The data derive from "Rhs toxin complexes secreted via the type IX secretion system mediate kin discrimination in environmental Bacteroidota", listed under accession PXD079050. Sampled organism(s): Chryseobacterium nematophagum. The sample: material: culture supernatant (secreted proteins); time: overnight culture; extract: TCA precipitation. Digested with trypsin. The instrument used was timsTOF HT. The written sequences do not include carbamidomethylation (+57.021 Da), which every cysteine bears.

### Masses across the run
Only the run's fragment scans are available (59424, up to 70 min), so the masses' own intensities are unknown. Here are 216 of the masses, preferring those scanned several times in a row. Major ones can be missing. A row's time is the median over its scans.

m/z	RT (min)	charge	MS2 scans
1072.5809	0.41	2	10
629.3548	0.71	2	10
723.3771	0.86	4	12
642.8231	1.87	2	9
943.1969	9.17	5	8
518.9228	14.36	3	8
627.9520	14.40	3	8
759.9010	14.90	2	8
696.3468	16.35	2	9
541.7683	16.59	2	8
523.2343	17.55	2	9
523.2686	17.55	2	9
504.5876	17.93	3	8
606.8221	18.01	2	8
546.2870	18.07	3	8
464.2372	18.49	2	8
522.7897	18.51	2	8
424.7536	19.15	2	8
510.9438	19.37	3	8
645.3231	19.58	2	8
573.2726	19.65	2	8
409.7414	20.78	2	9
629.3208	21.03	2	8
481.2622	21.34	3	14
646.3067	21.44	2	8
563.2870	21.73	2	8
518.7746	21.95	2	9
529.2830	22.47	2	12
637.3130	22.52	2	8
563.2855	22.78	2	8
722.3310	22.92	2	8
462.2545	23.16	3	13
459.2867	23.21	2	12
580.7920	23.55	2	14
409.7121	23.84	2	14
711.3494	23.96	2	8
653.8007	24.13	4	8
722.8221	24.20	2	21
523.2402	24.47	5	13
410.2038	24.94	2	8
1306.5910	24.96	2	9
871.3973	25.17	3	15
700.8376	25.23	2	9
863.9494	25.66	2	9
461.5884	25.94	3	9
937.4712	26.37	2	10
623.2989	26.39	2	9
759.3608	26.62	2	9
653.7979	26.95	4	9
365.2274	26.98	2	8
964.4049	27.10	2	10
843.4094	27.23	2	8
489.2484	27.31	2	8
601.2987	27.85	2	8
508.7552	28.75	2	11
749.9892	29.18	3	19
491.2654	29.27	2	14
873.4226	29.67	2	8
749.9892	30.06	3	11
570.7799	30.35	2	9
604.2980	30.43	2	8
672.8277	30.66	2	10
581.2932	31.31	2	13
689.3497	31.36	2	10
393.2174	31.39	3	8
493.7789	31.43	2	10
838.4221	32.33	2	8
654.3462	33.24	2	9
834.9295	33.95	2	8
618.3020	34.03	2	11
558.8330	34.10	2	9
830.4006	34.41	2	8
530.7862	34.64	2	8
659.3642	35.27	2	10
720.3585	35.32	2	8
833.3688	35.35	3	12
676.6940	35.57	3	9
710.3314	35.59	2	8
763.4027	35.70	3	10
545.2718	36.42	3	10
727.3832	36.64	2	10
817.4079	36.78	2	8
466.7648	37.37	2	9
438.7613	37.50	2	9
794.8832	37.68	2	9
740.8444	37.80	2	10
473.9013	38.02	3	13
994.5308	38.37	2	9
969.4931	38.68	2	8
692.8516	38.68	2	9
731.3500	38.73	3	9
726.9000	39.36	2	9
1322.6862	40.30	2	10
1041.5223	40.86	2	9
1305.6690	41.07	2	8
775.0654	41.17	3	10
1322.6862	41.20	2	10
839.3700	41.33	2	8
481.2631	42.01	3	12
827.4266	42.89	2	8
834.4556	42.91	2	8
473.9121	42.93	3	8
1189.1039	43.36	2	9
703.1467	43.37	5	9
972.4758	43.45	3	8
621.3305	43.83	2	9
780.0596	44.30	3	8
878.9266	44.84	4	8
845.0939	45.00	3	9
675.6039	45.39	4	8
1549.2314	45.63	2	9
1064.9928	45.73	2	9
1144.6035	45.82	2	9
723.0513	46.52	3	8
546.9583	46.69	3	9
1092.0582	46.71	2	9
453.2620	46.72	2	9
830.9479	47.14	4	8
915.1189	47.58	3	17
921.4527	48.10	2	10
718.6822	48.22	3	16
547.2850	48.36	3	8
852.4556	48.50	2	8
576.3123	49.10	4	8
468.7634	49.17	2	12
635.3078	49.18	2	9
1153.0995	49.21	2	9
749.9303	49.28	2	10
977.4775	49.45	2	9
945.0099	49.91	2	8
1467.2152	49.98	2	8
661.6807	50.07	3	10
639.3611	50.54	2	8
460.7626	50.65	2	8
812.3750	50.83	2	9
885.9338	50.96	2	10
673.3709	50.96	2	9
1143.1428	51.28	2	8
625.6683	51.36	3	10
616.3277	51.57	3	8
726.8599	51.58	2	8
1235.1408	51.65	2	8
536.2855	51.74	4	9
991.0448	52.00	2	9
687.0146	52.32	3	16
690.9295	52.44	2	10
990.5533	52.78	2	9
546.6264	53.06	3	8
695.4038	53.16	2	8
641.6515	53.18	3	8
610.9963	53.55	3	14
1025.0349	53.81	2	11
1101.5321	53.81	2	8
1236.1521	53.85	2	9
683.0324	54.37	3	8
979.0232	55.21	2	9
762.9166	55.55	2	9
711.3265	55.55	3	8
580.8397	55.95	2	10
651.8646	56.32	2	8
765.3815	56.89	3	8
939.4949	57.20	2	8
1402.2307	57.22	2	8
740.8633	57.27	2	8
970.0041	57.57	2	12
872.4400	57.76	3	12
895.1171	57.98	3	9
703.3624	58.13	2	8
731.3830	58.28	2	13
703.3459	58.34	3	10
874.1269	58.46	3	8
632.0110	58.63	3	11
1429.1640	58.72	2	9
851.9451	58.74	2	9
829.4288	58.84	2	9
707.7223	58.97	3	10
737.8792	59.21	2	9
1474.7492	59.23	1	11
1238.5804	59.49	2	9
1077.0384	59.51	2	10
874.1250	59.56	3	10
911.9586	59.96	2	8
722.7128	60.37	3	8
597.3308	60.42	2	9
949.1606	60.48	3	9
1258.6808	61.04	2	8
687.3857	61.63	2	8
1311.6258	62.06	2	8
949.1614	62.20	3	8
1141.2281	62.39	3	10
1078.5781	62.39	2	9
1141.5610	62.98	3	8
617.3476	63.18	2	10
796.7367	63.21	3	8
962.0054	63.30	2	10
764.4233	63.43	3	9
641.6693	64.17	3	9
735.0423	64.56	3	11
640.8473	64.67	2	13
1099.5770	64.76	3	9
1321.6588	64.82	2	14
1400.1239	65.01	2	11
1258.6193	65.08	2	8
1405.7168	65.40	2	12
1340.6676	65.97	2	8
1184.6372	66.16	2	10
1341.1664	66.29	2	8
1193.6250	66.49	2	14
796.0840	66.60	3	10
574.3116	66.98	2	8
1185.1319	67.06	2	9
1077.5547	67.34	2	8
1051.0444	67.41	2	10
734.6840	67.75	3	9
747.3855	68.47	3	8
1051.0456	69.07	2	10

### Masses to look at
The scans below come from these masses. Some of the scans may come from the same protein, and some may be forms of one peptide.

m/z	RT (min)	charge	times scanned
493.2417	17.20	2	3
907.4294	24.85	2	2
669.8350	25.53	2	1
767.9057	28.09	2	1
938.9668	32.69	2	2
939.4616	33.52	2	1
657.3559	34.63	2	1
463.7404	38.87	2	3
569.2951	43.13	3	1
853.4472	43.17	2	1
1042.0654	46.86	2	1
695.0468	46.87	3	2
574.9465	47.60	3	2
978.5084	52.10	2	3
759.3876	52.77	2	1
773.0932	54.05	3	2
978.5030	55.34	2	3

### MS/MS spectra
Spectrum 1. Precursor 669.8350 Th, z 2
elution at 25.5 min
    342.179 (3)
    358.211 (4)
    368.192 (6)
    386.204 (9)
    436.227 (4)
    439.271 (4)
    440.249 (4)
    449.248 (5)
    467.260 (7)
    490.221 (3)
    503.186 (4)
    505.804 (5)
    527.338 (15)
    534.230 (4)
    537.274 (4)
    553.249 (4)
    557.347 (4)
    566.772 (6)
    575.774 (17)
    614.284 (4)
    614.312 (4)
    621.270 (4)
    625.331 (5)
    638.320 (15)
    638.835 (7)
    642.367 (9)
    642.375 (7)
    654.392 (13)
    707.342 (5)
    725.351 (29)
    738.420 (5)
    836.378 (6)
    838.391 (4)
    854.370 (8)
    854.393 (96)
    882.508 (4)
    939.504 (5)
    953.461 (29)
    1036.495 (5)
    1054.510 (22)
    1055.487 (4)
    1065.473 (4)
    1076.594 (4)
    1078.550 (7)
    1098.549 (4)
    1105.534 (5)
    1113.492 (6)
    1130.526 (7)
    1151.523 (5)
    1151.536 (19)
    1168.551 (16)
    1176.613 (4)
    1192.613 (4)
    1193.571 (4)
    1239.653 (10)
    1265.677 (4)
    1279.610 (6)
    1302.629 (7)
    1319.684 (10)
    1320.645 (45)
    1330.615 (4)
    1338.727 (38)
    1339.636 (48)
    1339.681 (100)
Fragment assignments: 436.227 (y4) | 537.274 (y5 +T) | 638.320 (y6 +T) | 725.351 (y7 +S) | 854.393 (y8 +E) | 953.461 (y9 +V) | 1054.510 (y10 +T) | 1168.551 (y11 +N) | 386.204 (b4) | 614.312 (b6 +VE) | 1105.534 (b11) | 707.342 (y7-H2O) | 836.378 (y8-H2O) | 1036.495 (y10-H2O) | 1151.523 (y11-NH3) | 575.774 (y11-H2O++) | 368.192 (b4-H2O) | 467.260 (b5-H2O) | 358.211 (a4)
Candidate peptides:
1. GINTVESTTAMSK, probability 99%

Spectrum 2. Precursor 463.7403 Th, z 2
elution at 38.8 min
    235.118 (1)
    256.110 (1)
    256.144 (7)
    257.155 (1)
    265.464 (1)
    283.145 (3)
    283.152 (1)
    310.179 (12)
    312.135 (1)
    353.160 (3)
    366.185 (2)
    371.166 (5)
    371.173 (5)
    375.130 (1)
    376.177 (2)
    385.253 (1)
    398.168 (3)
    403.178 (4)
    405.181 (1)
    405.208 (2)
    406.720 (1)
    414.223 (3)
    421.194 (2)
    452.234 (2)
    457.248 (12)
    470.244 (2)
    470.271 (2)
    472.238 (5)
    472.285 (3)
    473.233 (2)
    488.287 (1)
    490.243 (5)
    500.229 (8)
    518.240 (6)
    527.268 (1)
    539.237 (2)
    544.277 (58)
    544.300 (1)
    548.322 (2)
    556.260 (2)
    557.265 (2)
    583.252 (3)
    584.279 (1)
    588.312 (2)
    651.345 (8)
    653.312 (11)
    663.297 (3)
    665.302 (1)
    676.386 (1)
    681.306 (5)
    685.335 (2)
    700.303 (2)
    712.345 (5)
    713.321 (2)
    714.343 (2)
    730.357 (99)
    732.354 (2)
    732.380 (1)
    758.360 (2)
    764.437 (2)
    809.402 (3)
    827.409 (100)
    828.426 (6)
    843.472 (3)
Fragment assignments: 310.179 (y2 +YK) | 457.248 (y3 +F) | 544.277 (y4 +S) | 730.357 (y5 +W) | 827.409 (y6 +P) | 470.244 (b4) | 712.345 (y5-H2O) | 713.321 (y5-NH3) | 809.402 (y6-H2O) | 405.208 (y6-H2O++) | 452.234 (b4-H2O) | 353.160 (int. PWS-H2O) | 371.173 (int. PWS) | 518.240 (int. PWSF) | 681.306 (int. PWSFY)
Candidate peptides:
1. VPWSFYK, probability 99%

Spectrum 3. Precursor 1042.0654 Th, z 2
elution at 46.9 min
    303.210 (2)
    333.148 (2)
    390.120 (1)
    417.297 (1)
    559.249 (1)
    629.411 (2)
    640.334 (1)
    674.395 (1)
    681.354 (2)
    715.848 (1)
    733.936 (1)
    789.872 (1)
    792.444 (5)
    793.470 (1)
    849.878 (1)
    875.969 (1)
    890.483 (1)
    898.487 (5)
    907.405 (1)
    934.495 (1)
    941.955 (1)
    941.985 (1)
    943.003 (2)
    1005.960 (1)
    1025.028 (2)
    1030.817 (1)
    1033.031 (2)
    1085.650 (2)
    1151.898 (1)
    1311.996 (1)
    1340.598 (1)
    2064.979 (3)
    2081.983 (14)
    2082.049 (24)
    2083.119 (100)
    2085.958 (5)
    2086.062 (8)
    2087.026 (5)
Fragment assignments: 303.210 (y2 +RK) | 629.411 (y5 +NVI) | 792.444 (y14++) | 898.487 (y16++ +PD) | 941.985 (y17++ +S) | 2083.119 (parent)
Candidate peptides:
1. SLSPDGNSIQNEIVNVIRK, probability 90%

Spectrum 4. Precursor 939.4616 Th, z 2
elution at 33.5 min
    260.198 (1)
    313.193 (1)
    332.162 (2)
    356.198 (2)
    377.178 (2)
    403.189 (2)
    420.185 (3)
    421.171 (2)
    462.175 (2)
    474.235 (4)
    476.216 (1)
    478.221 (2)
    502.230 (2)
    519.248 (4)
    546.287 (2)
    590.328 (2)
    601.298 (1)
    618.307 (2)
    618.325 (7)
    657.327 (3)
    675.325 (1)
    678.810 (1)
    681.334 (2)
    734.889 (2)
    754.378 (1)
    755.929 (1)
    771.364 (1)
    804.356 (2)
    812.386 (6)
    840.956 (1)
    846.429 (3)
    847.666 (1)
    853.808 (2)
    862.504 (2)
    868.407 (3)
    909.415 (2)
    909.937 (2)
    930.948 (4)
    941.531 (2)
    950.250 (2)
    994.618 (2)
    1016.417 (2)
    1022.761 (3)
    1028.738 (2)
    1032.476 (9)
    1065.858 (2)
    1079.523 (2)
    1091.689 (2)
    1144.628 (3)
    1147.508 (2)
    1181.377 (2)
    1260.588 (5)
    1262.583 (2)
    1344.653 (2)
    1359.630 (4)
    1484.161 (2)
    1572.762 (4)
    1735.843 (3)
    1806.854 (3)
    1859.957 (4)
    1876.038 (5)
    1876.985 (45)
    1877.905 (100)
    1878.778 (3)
Fragment assignments: 546.287 (y5) | 675.325 (y6 +E) | 812.386 (y7 +H) | 1032.476 (y9 +GY) | 1147.508 (y10 +D) | 1260.588 (y11 +L) | 1359.630 (y12 +V) | 1572.762 (y14 +NV) | 1735.843 (y15 +Y) | 868.407 (y15++) | 1806.854 (y16 +A) | 420.185 (b4) | 519.248 (b5 +V) | 618.325 (b6 +V) | 846.429 (b8 +LD) | 657.327 (y6-H2O) | 502.230 (b5-NH3) | 601.298 (b6-NH3) | 590.328 (a6) | 930.948 (parent-NH3++) | 1877.905 (parent) | 377.178 (int. YNV)
Candidate peptides:
1. AAYNVVLDGYHEQN[+0.9840]GVK, probability 65%
2. AAYNVVLDGYHEQ[+0.9840]NGVK, probability 30%
The doubt is over which residue is modified.

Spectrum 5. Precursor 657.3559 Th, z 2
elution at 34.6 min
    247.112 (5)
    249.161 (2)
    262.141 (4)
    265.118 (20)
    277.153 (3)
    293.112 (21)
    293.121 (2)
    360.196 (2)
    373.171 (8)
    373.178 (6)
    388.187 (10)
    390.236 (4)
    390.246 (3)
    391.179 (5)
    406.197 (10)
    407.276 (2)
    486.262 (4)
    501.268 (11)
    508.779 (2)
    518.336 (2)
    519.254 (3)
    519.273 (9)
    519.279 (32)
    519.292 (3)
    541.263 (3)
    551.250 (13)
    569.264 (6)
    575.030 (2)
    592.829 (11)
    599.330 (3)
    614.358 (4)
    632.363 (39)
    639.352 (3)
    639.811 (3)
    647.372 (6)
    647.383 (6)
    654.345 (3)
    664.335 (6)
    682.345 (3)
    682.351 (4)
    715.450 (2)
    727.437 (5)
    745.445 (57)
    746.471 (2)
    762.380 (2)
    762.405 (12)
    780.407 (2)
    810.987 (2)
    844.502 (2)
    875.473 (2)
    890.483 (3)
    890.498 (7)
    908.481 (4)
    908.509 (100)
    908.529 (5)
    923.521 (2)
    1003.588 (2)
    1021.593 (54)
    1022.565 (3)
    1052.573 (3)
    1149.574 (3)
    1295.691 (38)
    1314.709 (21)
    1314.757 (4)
Fragment assignments: 262.141 (y2 +DK) | 391.179 (y3 +E) | 519.279 (y4 +K) | 632.363 (y5 +L) | 745.445 (y6 +L) | 908.509 (y7 +Y) | 1021.593 (y8 +I) | 592.829 (y9++ +Y) | 293.112 (b2 +EY) | 406.197 (b3 +I) | 569.264 (b4 +Y) | 682.345 (b5 +L) | 923.521 (b7 +LK) | 1052.573 (b8 +E) | 373.171 (y3-H2O) | 501.268 (y4-H2O) | 614.358 (y5-H2O) | 727.437 (y6-H2O) | 890.498 (y7-H2O) | 1003.588 (y8-H2O) | 388.187 (b3-H2O) | 551.250 (b4-H2O) | 664.335 (b5-H2O) | 1149.574 (b9-H2O) | 265.118 (a2) | 541.263 (a4) | 249.161 (int. YI-CO) | 277.153 (int. YI) | 390.236 (int. IYL) | 518.336 (int. YLLK)
Candidate peptides:
1. EYIYLLKEDK, probability 99%

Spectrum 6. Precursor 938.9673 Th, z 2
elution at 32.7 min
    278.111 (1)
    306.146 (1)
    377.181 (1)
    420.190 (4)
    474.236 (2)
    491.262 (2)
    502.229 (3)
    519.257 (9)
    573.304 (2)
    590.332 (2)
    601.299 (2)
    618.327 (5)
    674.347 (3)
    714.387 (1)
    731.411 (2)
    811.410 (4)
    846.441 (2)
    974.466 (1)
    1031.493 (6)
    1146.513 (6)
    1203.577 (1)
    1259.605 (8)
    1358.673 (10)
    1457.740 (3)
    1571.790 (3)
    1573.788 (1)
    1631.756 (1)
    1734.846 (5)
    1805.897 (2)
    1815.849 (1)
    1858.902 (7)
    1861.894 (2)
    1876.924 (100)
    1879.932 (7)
Fragment assignments: 674.347 (y6) | 811.410 (y7 +H) | 974.466 (y8 +Y) | 1031.493 (y9 +G) | 1146.513 (y10 +D) | 1259.605 (y11 +L) | 1358.673 (y12 +V) | 1457.740 (y13 +V) | 1571.790 (y14 +N) | 1734.846 (y15 +Y) | 1805.897 (y16 +A) | 306.146 (b3 +AAY) | 420.190 (b4 +N) | 519.257 (b5 +V) | 618.327 (b6 +V) | 731.411 (b7 +L) | 846.441 (b8 +D) | 1203.577 (b11 +GYH) | 1631.756 (b15) | 502.229 (b5-NH3) | 601.299 (b6-NH3) | 714.387 (b7-NH3) | 491.262 (a5) | 590.332 (a6) | 1876.924 (parent) | 377.181 (int. YNV)
Candidate peptides:
1. AAYNVVLDGYHEQNGVK, probability 99%

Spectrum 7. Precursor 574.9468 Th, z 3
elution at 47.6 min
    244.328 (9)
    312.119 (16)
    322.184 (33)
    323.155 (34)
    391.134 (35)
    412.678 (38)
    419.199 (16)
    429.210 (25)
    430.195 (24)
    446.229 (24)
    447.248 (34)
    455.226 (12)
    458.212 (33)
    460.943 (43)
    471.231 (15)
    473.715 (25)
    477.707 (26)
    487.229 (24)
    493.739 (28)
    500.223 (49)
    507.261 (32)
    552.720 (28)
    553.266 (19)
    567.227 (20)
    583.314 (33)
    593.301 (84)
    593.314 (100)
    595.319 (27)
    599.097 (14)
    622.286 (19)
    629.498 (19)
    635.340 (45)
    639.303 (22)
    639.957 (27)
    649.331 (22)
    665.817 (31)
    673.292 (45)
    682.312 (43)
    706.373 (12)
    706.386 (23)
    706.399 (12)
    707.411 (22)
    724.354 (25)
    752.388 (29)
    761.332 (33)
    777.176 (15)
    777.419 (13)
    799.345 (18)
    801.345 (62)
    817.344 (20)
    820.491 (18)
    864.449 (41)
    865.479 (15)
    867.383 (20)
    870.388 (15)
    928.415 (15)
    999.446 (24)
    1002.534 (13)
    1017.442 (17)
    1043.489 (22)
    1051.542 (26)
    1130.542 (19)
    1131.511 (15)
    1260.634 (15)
Fragment assignments: 446.229 (y4) | 593.301 (y5 +F) | 706.386 (y6 +I) | 777.419 (y7 +A) | 864.449 (y8 +S) | 673.292 (b6) | 430.195 (b7++ +W) | 473.715 (b8++ +S) | 1017.442 (b9 +A) | 1130.542 (b10 +I) | 639.303 (b11++ +F) | 429.210 (y4-NH3) | 999.446 (b9-H2O) | 500.223 (b9-H2O++)
Candidate peptides:
1. SSDHFVWSAIFQGNK, probability 90%

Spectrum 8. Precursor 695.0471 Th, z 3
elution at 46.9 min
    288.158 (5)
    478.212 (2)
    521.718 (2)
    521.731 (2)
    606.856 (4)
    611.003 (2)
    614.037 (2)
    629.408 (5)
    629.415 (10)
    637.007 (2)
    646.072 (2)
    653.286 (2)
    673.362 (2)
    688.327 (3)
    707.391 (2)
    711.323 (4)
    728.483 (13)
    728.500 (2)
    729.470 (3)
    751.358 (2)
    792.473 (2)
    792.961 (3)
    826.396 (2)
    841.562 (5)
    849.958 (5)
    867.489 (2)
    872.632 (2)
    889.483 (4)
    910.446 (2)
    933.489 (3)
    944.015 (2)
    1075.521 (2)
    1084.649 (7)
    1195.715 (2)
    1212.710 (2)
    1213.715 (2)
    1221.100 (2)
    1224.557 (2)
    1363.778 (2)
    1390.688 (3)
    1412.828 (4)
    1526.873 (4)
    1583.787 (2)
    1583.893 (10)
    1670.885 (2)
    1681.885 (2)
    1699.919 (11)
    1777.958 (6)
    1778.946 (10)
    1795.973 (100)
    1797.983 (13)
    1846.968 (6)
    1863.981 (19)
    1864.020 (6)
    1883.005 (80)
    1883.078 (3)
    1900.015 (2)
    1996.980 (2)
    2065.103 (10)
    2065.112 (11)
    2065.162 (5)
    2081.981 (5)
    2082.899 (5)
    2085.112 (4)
Fragment assignments: 629.408 (y5) | 728.483 (y6 +V) | 841.562 (y7 +I) | 1084.649 (y9 +NE) | 1212.710 (y10 +Q) | 606.856 (y10++) | 1412.828 (y12 +SI) | 1526.873 (y13 +N) | 1583.893 (y14 +G) | 849.958 (y15++ +D) | 1795.973 (y16 +P) | 1883.005 (y17 +S) | 288.158 (b3 +SLS) | 1681.885 (y15-NH3) | 1777.958 (y16-H2O) | 1778.946 (y16-NH3) | 889.483 (y16-H2O++) | 933.489 (y17-NH3++) | 653.286 (b7-H2O) | 1224.557 (b12-H2O) | 1213.715 (y10 isotope)
Candidate peptides:
1. SLSPDGNSIQNEIVNVIRK, probability 99%

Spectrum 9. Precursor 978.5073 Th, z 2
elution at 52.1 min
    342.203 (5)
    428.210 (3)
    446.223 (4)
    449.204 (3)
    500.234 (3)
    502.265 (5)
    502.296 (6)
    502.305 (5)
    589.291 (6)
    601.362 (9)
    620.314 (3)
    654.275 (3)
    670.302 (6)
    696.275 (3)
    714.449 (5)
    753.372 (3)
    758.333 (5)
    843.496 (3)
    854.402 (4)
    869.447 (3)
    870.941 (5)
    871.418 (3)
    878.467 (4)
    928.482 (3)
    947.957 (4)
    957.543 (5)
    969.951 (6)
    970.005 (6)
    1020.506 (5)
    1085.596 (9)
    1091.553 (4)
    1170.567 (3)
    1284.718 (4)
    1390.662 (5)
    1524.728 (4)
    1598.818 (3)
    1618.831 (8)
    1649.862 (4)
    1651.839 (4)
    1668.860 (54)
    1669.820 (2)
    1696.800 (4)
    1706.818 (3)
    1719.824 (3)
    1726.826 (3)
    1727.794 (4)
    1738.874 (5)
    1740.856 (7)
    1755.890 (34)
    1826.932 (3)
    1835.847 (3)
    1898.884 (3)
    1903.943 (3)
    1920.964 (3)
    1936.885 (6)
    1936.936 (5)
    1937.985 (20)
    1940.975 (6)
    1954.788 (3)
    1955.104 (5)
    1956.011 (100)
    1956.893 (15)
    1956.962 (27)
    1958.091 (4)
Relative to scan 8, the neutral mass is about 127.12 Da lighter. Moved by the same mass: that scan's y5 to 502.296 (y4 here), y6 to 601.362 (y5 here), y7 to 714.449 (y6 here), y9 to 957.543 (y8 here), y10 to 1085.596 (y9 here).
Fragment assignments: 502.296 (y4) | 601.362 (y5 +V) | 714.449 (y6 +I) | 843.496 (y7 +E) | 957.543 (y8 +N) | 1085.596 (y9 +Q) | 1668.860 (y15) | 1755.890 (y16 +S) | 500.234 (b5) | 758.333 (b8 +GNS) | 871.418 (b9 +I) | 1651.839 (y15-NH3) | 1738.874 (y16-NH3) | 869.447 (y16-H2O++) | 654.275 (b7-NH3) | 1956.011 (parent) | 342.203 (int. EIV)
Candidate peptides:
1. SLSPDGNSIQNEIVN[+0.9840]VIR, probability 95%

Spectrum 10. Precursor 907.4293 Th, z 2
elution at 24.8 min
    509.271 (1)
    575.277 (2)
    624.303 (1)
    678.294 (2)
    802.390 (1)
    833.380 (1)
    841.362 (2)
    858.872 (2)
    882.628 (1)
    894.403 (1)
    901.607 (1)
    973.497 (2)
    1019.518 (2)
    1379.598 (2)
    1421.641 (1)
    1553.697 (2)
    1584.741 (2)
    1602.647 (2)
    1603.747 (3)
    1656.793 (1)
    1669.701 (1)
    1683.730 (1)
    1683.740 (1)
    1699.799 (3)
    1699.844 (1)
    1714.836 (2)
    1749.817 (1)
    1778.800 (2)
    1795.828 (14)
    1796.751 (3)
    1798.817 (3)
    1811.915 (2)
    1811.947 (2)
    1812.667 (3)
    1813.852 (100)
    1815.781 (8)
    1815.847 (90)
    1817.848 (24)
Fragment assignments: 575.277 (y5) | 973.497 (y9) | 1699.799 (y15) | 678.294 (b6) | 841.362 (b7 +Y) | 1553.697 (b14) | 1584.741 (y14-H2O) | 1813.852 (parent)
Candidate peptides:
1. NPTNNHYGIIDANENK, probability 90%

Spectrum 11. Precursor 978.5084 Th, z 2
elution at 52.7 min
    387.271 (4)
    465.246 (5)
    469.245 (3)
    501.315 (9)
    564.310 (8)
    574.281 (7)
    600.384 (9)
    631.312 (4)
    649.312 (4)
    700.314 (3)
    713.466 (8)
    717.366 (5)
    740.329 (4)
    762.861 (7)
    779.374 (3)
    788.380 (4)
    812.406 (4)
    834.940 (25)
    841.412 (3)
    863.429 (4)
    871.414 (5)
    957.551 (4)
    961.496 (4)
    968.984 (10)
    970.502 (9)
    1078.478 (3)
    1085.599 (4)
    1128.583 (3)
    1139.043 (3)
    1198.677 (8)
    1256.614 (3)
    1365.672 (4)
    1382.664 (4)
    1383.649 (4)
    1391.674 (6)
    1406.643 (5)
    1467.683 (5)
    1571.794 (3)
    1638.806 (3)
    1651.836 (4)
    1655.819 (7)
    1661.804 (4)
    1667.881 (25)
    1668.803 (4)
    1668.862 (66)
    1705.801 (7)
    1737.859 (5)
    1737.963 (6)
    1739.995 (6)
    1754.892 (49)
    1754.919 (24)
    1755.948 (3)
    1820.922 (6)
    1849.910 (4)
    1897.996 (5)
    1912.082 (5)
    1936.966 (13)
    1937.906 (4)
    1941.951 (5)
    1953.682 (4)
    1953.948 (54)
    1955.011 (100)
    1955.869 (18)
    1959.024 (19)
Same precursor as scan 9. A modification may sit on another residue here, which would move the fragments between the two sites. Recurring here: that scan's b9, y8, y9 and y15.
Fragment assignments: 387.271 (y3 +VIR) | 501.315 (y4 +N) | 600.384 (y5 +V) | 713.466 (y6 +I) | 957.551 (y8 +N[+0.9840]E) | 1085.599 (y9 +Q) | 1198.677 (y10 +I) | 1571.794 (y14) | 1668.862 (y15 +P) | 834.940 (y15++) | 871.414 (b9) | 1668.803 (b16) | 1651.836 (y15-NH3) | 1737.859 (y16-H2O) | 740.329 (b8-H2O)
Candidate peptides:
1. SLSPDGNSIQN[+0.9840]EIVNVIR, probability 75%
2. SLSPDGNSIQ[+0.9840]NEIVNVIR, probability 20%
The doubt is over which residue is modified.

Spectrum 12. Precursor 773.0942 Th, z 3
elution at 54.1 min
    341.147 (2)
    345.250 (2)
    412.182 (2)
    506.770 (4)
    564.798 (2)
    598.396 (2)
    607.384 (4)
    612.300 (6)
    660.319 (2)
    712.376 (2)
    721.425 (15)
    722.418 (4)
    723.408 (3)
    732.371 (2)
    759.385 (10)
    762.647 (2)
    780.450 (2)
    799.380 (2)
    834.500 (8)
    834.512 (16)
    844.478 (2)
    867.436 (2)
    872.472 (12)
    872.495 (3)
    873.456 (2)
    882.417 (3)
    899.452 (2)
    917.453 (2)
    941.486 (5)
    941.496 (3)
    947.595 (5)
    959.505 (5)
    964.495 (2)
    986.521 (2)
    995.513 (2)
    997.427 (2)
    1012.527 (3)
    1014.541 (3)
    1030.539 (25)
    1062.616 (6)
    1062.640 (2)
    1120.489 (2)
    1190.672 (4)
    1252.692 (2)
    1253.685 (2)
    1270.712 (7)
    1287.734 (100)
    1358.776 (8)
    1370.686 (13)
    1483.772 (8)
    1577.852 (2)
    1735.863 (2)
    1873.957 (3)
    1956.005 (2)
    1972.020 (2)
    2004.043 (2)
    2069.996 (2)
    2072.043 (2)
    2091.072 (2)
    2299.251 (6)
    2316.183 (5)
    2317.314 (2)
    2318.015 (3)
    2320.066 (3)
Fragment assignments: 345.250 (y3 +VVK) | 607.384 (y5 +YV) | 721.425 (y6 +N) | 834.512 (y7 +I) | 947.595 (y8 +I) | 1062.616 (y9 +D) | 1190.672 (y10 +Q) | 1287.734 (y11 +P) | 1358.776 (y12 +A) | 723.408 (y13++ +S) | 660.319 (b6) | 759.385 (b7 +V) | 872.472 (b8 +I) | 959.505 (b9 +S) | 1030.539 (b10 +A) | 1370.686 (b13 +PQD) | 1483.772 (b14 +I) | 1873.957 (b17 +INY) | 1270.712 (y11-NH3) | 941.496 (b9-H2O) | 1012.527 (b10-H2O) | 506.770 (b10-H2O++) | 1956.005 (b18-NH3) | 844.478 (a8) | 341.147 (int. PQD) | 412.182 (int. APQD)
Candidate peptides:
1. SDTEKVVISAPQDIINYVVVK, probability 99%

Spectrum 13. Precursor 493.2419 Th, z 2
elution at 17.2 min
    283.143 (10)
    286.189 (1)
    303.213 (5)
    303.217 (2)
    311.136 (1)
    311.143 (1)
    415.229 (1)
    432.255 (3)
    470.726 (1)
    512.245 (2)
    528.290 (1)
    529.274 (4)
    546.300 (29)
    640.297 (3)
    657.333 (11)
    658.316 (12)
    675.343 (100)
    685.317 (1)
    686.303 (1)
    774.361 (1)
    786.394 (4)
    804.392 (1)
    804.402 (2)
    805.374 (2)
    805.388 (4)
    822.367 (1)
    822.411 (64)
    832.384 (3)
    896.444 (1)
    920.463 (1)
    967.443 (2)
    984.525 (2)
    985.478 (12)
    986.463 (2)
Fragment assignments: 303.213 (y2 +KR) | 432.255 (y3 +E) | 546.300 (y4 +N) | 675.343 (y5 +E) | 822.411 (y6 +F) | 311.136 (b2 +YF) | 286.189 (y2-NH3) | 415.229 (y3-NH3) | 528.290 (y4-H2O) | 529.274 (y4-NH3) | 657.333 (y5-H2O) | 658.316 (y5-NH3) | 804.402 (y6-H2O) | 805.388 (y6-NH3) | 283.143 (a2) | 985.478 (parent)
Candidate peptides:
1. YFENEKR, probability 99%

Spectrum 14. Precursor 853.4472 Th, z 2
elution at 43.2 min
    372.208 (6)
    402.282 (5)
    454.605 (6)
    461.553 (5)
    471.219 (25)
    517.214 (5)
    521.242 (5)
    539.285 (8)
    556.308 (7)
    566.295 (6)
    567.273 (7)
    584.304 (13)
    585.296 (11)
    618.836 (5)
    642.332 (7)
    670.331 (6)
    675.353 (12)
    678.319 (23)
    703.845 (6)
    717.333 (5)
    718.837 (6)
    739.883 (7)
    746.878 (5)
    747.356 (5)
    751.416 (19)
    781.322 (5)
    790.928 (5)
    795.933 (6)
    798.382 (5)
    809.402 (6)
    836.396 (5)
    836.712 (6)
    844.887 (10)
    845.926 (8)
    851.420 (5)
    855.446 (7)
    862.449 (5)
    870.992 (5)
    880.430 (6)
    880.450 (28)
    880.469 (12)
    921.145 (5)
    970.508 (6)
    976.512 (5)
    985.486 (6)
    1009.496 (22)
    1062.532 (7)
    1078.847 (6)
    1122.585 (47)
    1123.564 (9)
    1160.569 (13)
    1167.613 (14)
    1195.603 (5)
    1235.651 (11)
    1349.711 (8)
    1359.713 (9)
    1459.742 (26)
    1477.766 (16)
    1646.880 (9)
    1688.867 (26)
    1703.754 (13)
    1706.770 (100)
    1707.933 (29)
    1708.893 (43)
Fragment assignments: 402.282 (y3 +VKR) | 751.416 (y6 +GYE) | 880.450 (y7 +E) | 1009.496 (y8 +E) | 1122.585 (y9 +L) | 1235.651 (y10 +I) | 1349.711 (y11 +N) | 675.353 (y11++) | 1477.766 (y12 +Q) | 795.933 (y13++ +L) | 471.219 (b4) | 584.304 (b5 +I) | 862.449 (y7-H2O) | 1459.742 (y12-H2O) | 566.295 (b5-H2O) | 567.273 (b5-NH3) | 809.402 (b7-NH3) | 556.308 (a5)
Candidate peptides:
1. DLQNILEEGYEVKR, probability 99%

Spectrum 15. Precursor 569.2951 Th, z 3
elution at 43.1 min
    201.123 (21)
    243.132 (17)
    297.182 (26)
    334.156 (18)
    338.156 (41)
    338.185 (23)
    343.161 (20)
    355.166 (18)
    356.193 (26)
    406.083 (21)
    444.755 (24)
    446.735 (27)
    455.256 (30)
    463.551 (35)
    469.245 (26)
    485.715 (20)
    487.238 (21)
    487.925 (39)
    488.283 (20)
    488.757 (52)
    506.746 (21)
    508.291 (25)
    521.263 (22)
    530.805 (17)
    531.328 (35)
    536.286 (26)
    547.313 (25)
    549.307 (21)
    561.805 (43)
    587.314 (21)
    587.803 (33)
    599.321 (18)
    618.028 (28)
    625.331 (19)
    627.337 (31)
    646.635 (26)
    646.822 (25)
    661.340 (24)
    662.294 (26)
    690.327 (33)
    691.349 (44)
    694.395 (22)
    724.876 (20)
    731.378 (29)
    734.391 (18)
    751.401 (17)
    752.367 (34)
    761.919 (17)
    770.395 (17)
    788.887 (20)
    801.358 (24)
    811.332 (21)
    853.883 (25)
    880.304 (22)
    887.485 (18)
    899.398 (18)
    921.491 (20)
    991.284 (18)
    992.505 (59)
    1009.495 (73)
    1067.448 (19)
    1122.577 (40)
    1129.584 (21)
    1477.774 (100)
The same neutral mass as scan 14, at another charge and at about the same time. Shared peaks include that scan's y6, y8, y9 and y12.
Fragment assignments: 531.328 (y4) | 694.395 (y5 +Y) | 751.401 (y6 +G) | 1009.495 (y8 +EE) | 1122.577 (y9 +L) | 1477.774 (y12 +QNI) | 734.391 (y6-NH3) | 201.123 (a2)
Candidate peptides:
1. DLQNILEEGYEVKR, probability 90%

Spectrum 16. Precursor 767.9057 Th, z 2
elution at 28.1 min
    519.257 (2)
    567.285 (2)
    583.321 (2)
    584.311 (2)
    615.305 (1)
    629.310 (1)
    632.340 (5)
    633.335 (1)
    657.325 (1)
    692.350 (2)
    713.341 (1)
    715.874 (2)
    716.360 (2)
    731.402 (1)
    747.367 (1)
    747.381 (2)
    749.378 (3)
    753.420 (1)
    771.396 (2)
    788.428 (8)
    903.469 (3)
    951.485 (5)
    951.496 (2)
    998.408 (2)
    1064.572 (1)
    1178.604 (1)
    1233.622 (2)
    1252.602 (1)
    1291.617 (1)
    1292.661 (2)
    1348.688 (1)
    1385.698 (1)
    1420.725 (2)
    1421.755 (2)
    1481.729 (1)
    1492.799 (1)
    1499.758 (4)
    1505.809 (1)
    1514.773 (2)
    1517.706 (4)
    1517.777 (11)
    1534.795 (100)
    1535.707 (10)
Fragment assignments: 519.257 (y5) | 632.340 (y6 +L) | 731.402 (y7 +V) | 788.428 (y8 +G) | 951.485 (y9 +Y) | 1064.572 (y10 +L) | 1178.604 (y11 +N) | 1292.661 (y12 +N) | 584.311 (b5) | 747.381 (b6 +Y) | 903.469 (b8 +GV) | 615.305 (y6-NH3) | 771.396 (y8-NH3) | 567.285 (b5-NH3) | 657.325 (b12-H2O++) | 1534.795 (parent)
Candidate peptides:
1. NKNNLYGVLNSNGK, probability 99%

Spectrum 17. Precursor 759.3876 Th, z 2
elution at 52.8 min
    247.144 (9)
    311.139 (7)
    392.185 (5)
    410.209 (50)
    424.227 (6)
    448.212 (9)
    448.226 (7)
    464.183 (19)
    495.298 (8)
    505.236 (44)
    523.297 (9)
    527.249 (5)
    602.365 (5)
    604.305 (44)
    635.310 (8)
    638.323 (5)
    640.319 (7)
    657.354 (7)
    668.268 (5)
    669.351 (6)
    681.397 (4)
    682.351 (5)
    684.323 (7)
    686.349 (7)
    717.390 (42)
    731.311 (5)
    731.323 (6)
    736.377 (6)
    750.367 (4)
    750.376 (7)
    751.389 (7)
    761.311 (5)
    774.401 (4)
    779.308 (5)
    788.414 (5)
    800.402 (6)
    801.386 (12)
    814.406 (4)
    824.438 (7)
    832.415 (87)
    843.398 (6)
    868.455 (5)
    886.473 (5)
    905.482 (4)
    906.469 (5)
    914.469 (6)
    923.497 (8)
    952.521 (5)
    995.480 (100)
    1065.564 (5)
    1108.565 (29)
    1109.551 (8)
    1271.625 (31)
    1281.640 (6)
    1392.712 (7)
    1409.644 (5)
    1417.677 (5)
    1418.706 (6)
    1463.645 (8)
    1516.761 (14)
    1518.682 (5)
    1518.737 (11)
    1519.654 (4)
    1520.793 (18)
Fragment assignments: 448.212 (y4) | 505.236 (y5 +G) | 604.305 (y6 +V) | 717.390 (y7 +I) | 832.415 (y8 +D) | 995.480 (y9 +Y) | 1108.565 (y10 +L) | 1271.625 (y11 +Y) | 1418.706 (y12 +F) | 247.144 (b2 +VF) | 410.209 (b3 +Y) | 523.297 (b4 +L) | 686.349 (b5 +Y) | 801.386 (b6 +D) | 914.469 (b7 +I) | 814.406 (y8-H2O) | 1109.551 (b10-H2O) | 495.298 (a4) | 886.473 (a7) | 750.376 (parent-H2O++) | 311.139 (int. FY) | 392.185 (int. LYD) | 424.227 (int. FYL)
Candidate peptides:
1. VFYLYDIVGGESR, probability 99%

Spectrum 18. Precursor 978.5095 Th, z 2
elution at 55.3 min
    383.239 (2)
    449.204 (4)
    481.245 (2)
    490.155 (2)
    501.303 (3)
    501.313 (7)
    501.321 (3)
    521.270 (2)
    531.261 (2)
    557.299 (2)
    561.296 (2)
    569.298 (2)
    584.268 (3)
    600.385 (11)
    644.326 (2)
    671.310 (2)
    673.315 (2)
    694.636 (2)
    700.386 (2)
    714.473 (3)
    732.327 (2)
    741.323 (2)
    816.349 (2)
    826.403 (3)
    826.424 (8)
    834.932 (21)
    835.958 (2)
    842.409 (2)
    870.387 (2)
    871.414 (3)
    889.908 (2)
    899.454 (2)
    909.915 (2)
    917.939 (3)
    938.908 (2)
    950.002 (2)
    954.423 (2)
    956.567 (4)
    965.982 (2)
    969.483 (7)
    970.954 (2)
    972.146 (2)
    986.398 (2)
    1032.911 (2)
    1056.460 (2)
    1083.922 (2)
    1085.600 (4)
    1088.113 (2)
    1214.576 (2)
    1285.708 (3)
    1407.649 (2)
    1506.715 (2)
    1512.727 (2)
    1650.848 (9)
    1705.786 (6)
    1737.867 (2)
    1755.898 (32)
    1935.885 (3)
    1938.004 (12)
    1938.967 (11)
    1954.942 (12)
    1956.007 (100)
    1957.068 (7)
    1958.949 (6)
Same precursor as scan 9, but 3 min later. A modification may sit on another residue here, which would move the fragments between the two sites. The peaks in common include that scan's b9, y9 and y16.
Fragment assignments: 501.313 (y4) | 600.385 (y5 +V) | 956.567 (y8 +NEI) | 1085.600 (y9 +Q[+0.9840]) | 1285.708 (y11 +SI) | 700.386 (y12++ +N) | 834.932 (y15++ +PDG) | 1755.898 (y16 +S) | 671.310 (b7) | 871.414 (b9 +SI) | 1650.848 (y15-H2O) | 826.424 (y15-NH3++) | 1737.867 (y16-H2O) | 969.483 (parent-H2O++) | 1956.007 (parent) | 584.268 (int. PDGNSI)
Candidate peptides:
1. SLSPDGNSIQ[+0.9840]NEIVNVIR, probability 85%

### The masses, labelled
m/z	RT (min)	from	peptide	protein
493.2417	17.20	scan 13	YFENEKR	Serine protease (A0A3M7LCP5)
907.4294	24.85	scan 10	NPTNNHYGIIDANENK	WG repeat-containing protein (A0A3M7LFD6)
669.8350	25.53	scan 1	GINTVESTTAMSK	Putative auto-transporter adhesin head GIN domain-containing protein (A0A3M7LCZ9)
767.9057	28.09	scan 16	NKNNLYGVLNSNGK	WG repeat-containing protein (A0A3M7LFD6)
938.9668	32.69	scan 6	AAYNVVLDGYHEQNGVK	Serine protease (A0A3M7LCP5)
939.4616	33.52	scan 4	AAYNVVLDGYHEQN[+0.9840]GVK (site uncertain)	Serine protease (A0A3M7LCP5)
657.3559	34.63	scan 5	EYIYLLKEDK	WG repeat-containing protein (A0A3M7LFD6)
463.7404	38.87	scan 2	VPWSFYK	Serine protease (A0A3M7LCP5)
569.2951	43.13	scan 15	DLQNILEEGYEVKR	WG repeat-containing protein (A0A3M7LFD6)
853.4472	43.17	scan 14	DLQNILEEGYEVKR	WG repeat-containing protein (A0A3M7LFD6)
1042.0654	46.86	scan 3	SLSPDGNSIQNEIVNVIRK	Serine protease (A0A3M7LCP5)
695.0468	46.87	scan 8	SLSPDGNSIQNEIVNVIRK	Serine protease (A0A3M7LCP5)
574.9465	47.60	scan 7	SSDHFVWSAIFQGNK	Serine protease (A0A3M7LCP5)
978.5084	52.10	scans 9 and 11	SLSPDGNSIQNEIVN[+0.9840]VIR	Serine protease (A0A3M7LCP5)
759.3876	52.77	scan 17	VFYLYDIVGGESR	WxcM-like domain-containing protein (A0A3M7TBE8)
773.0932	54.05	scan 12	SDTEKVVISAPQDIINYVVVK	Putative auto-transporter adhesin head GIN domain-containing protein (A0A3M7LCZ9)
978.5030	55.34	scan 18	SLSPDGNSIQ[+0.9840]NEIVNVIR	Serine protease (A0A3M7LCP5)

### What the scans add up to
- Scans 1 and 12: 2 peptides of Putative auto-transporter adhesin head GIN domain-containing protein (D1632_05585, A0A3M7LCZ9). These scans cover residues 48-60 and 89-109 of its 294 residues.
- Scans 2, 3, 4, 6, 7, 8, 9, 11, 13 and 18: 6 peptides of Serine protease (D1632_04990, A0A3M7LCP5). These scans cover residues 62-76, 89-107, 155-161, 196-202 and 305-321 of its 498 residues.
- Scans 5, 10, 14, 15 and 16: 4 peptides of WG repeat-containing protein (D1632_02170, A0A3M7LFD6). These scans cover residues 225-240, 254-263, 344-357 and 411-424 of its 497 residues.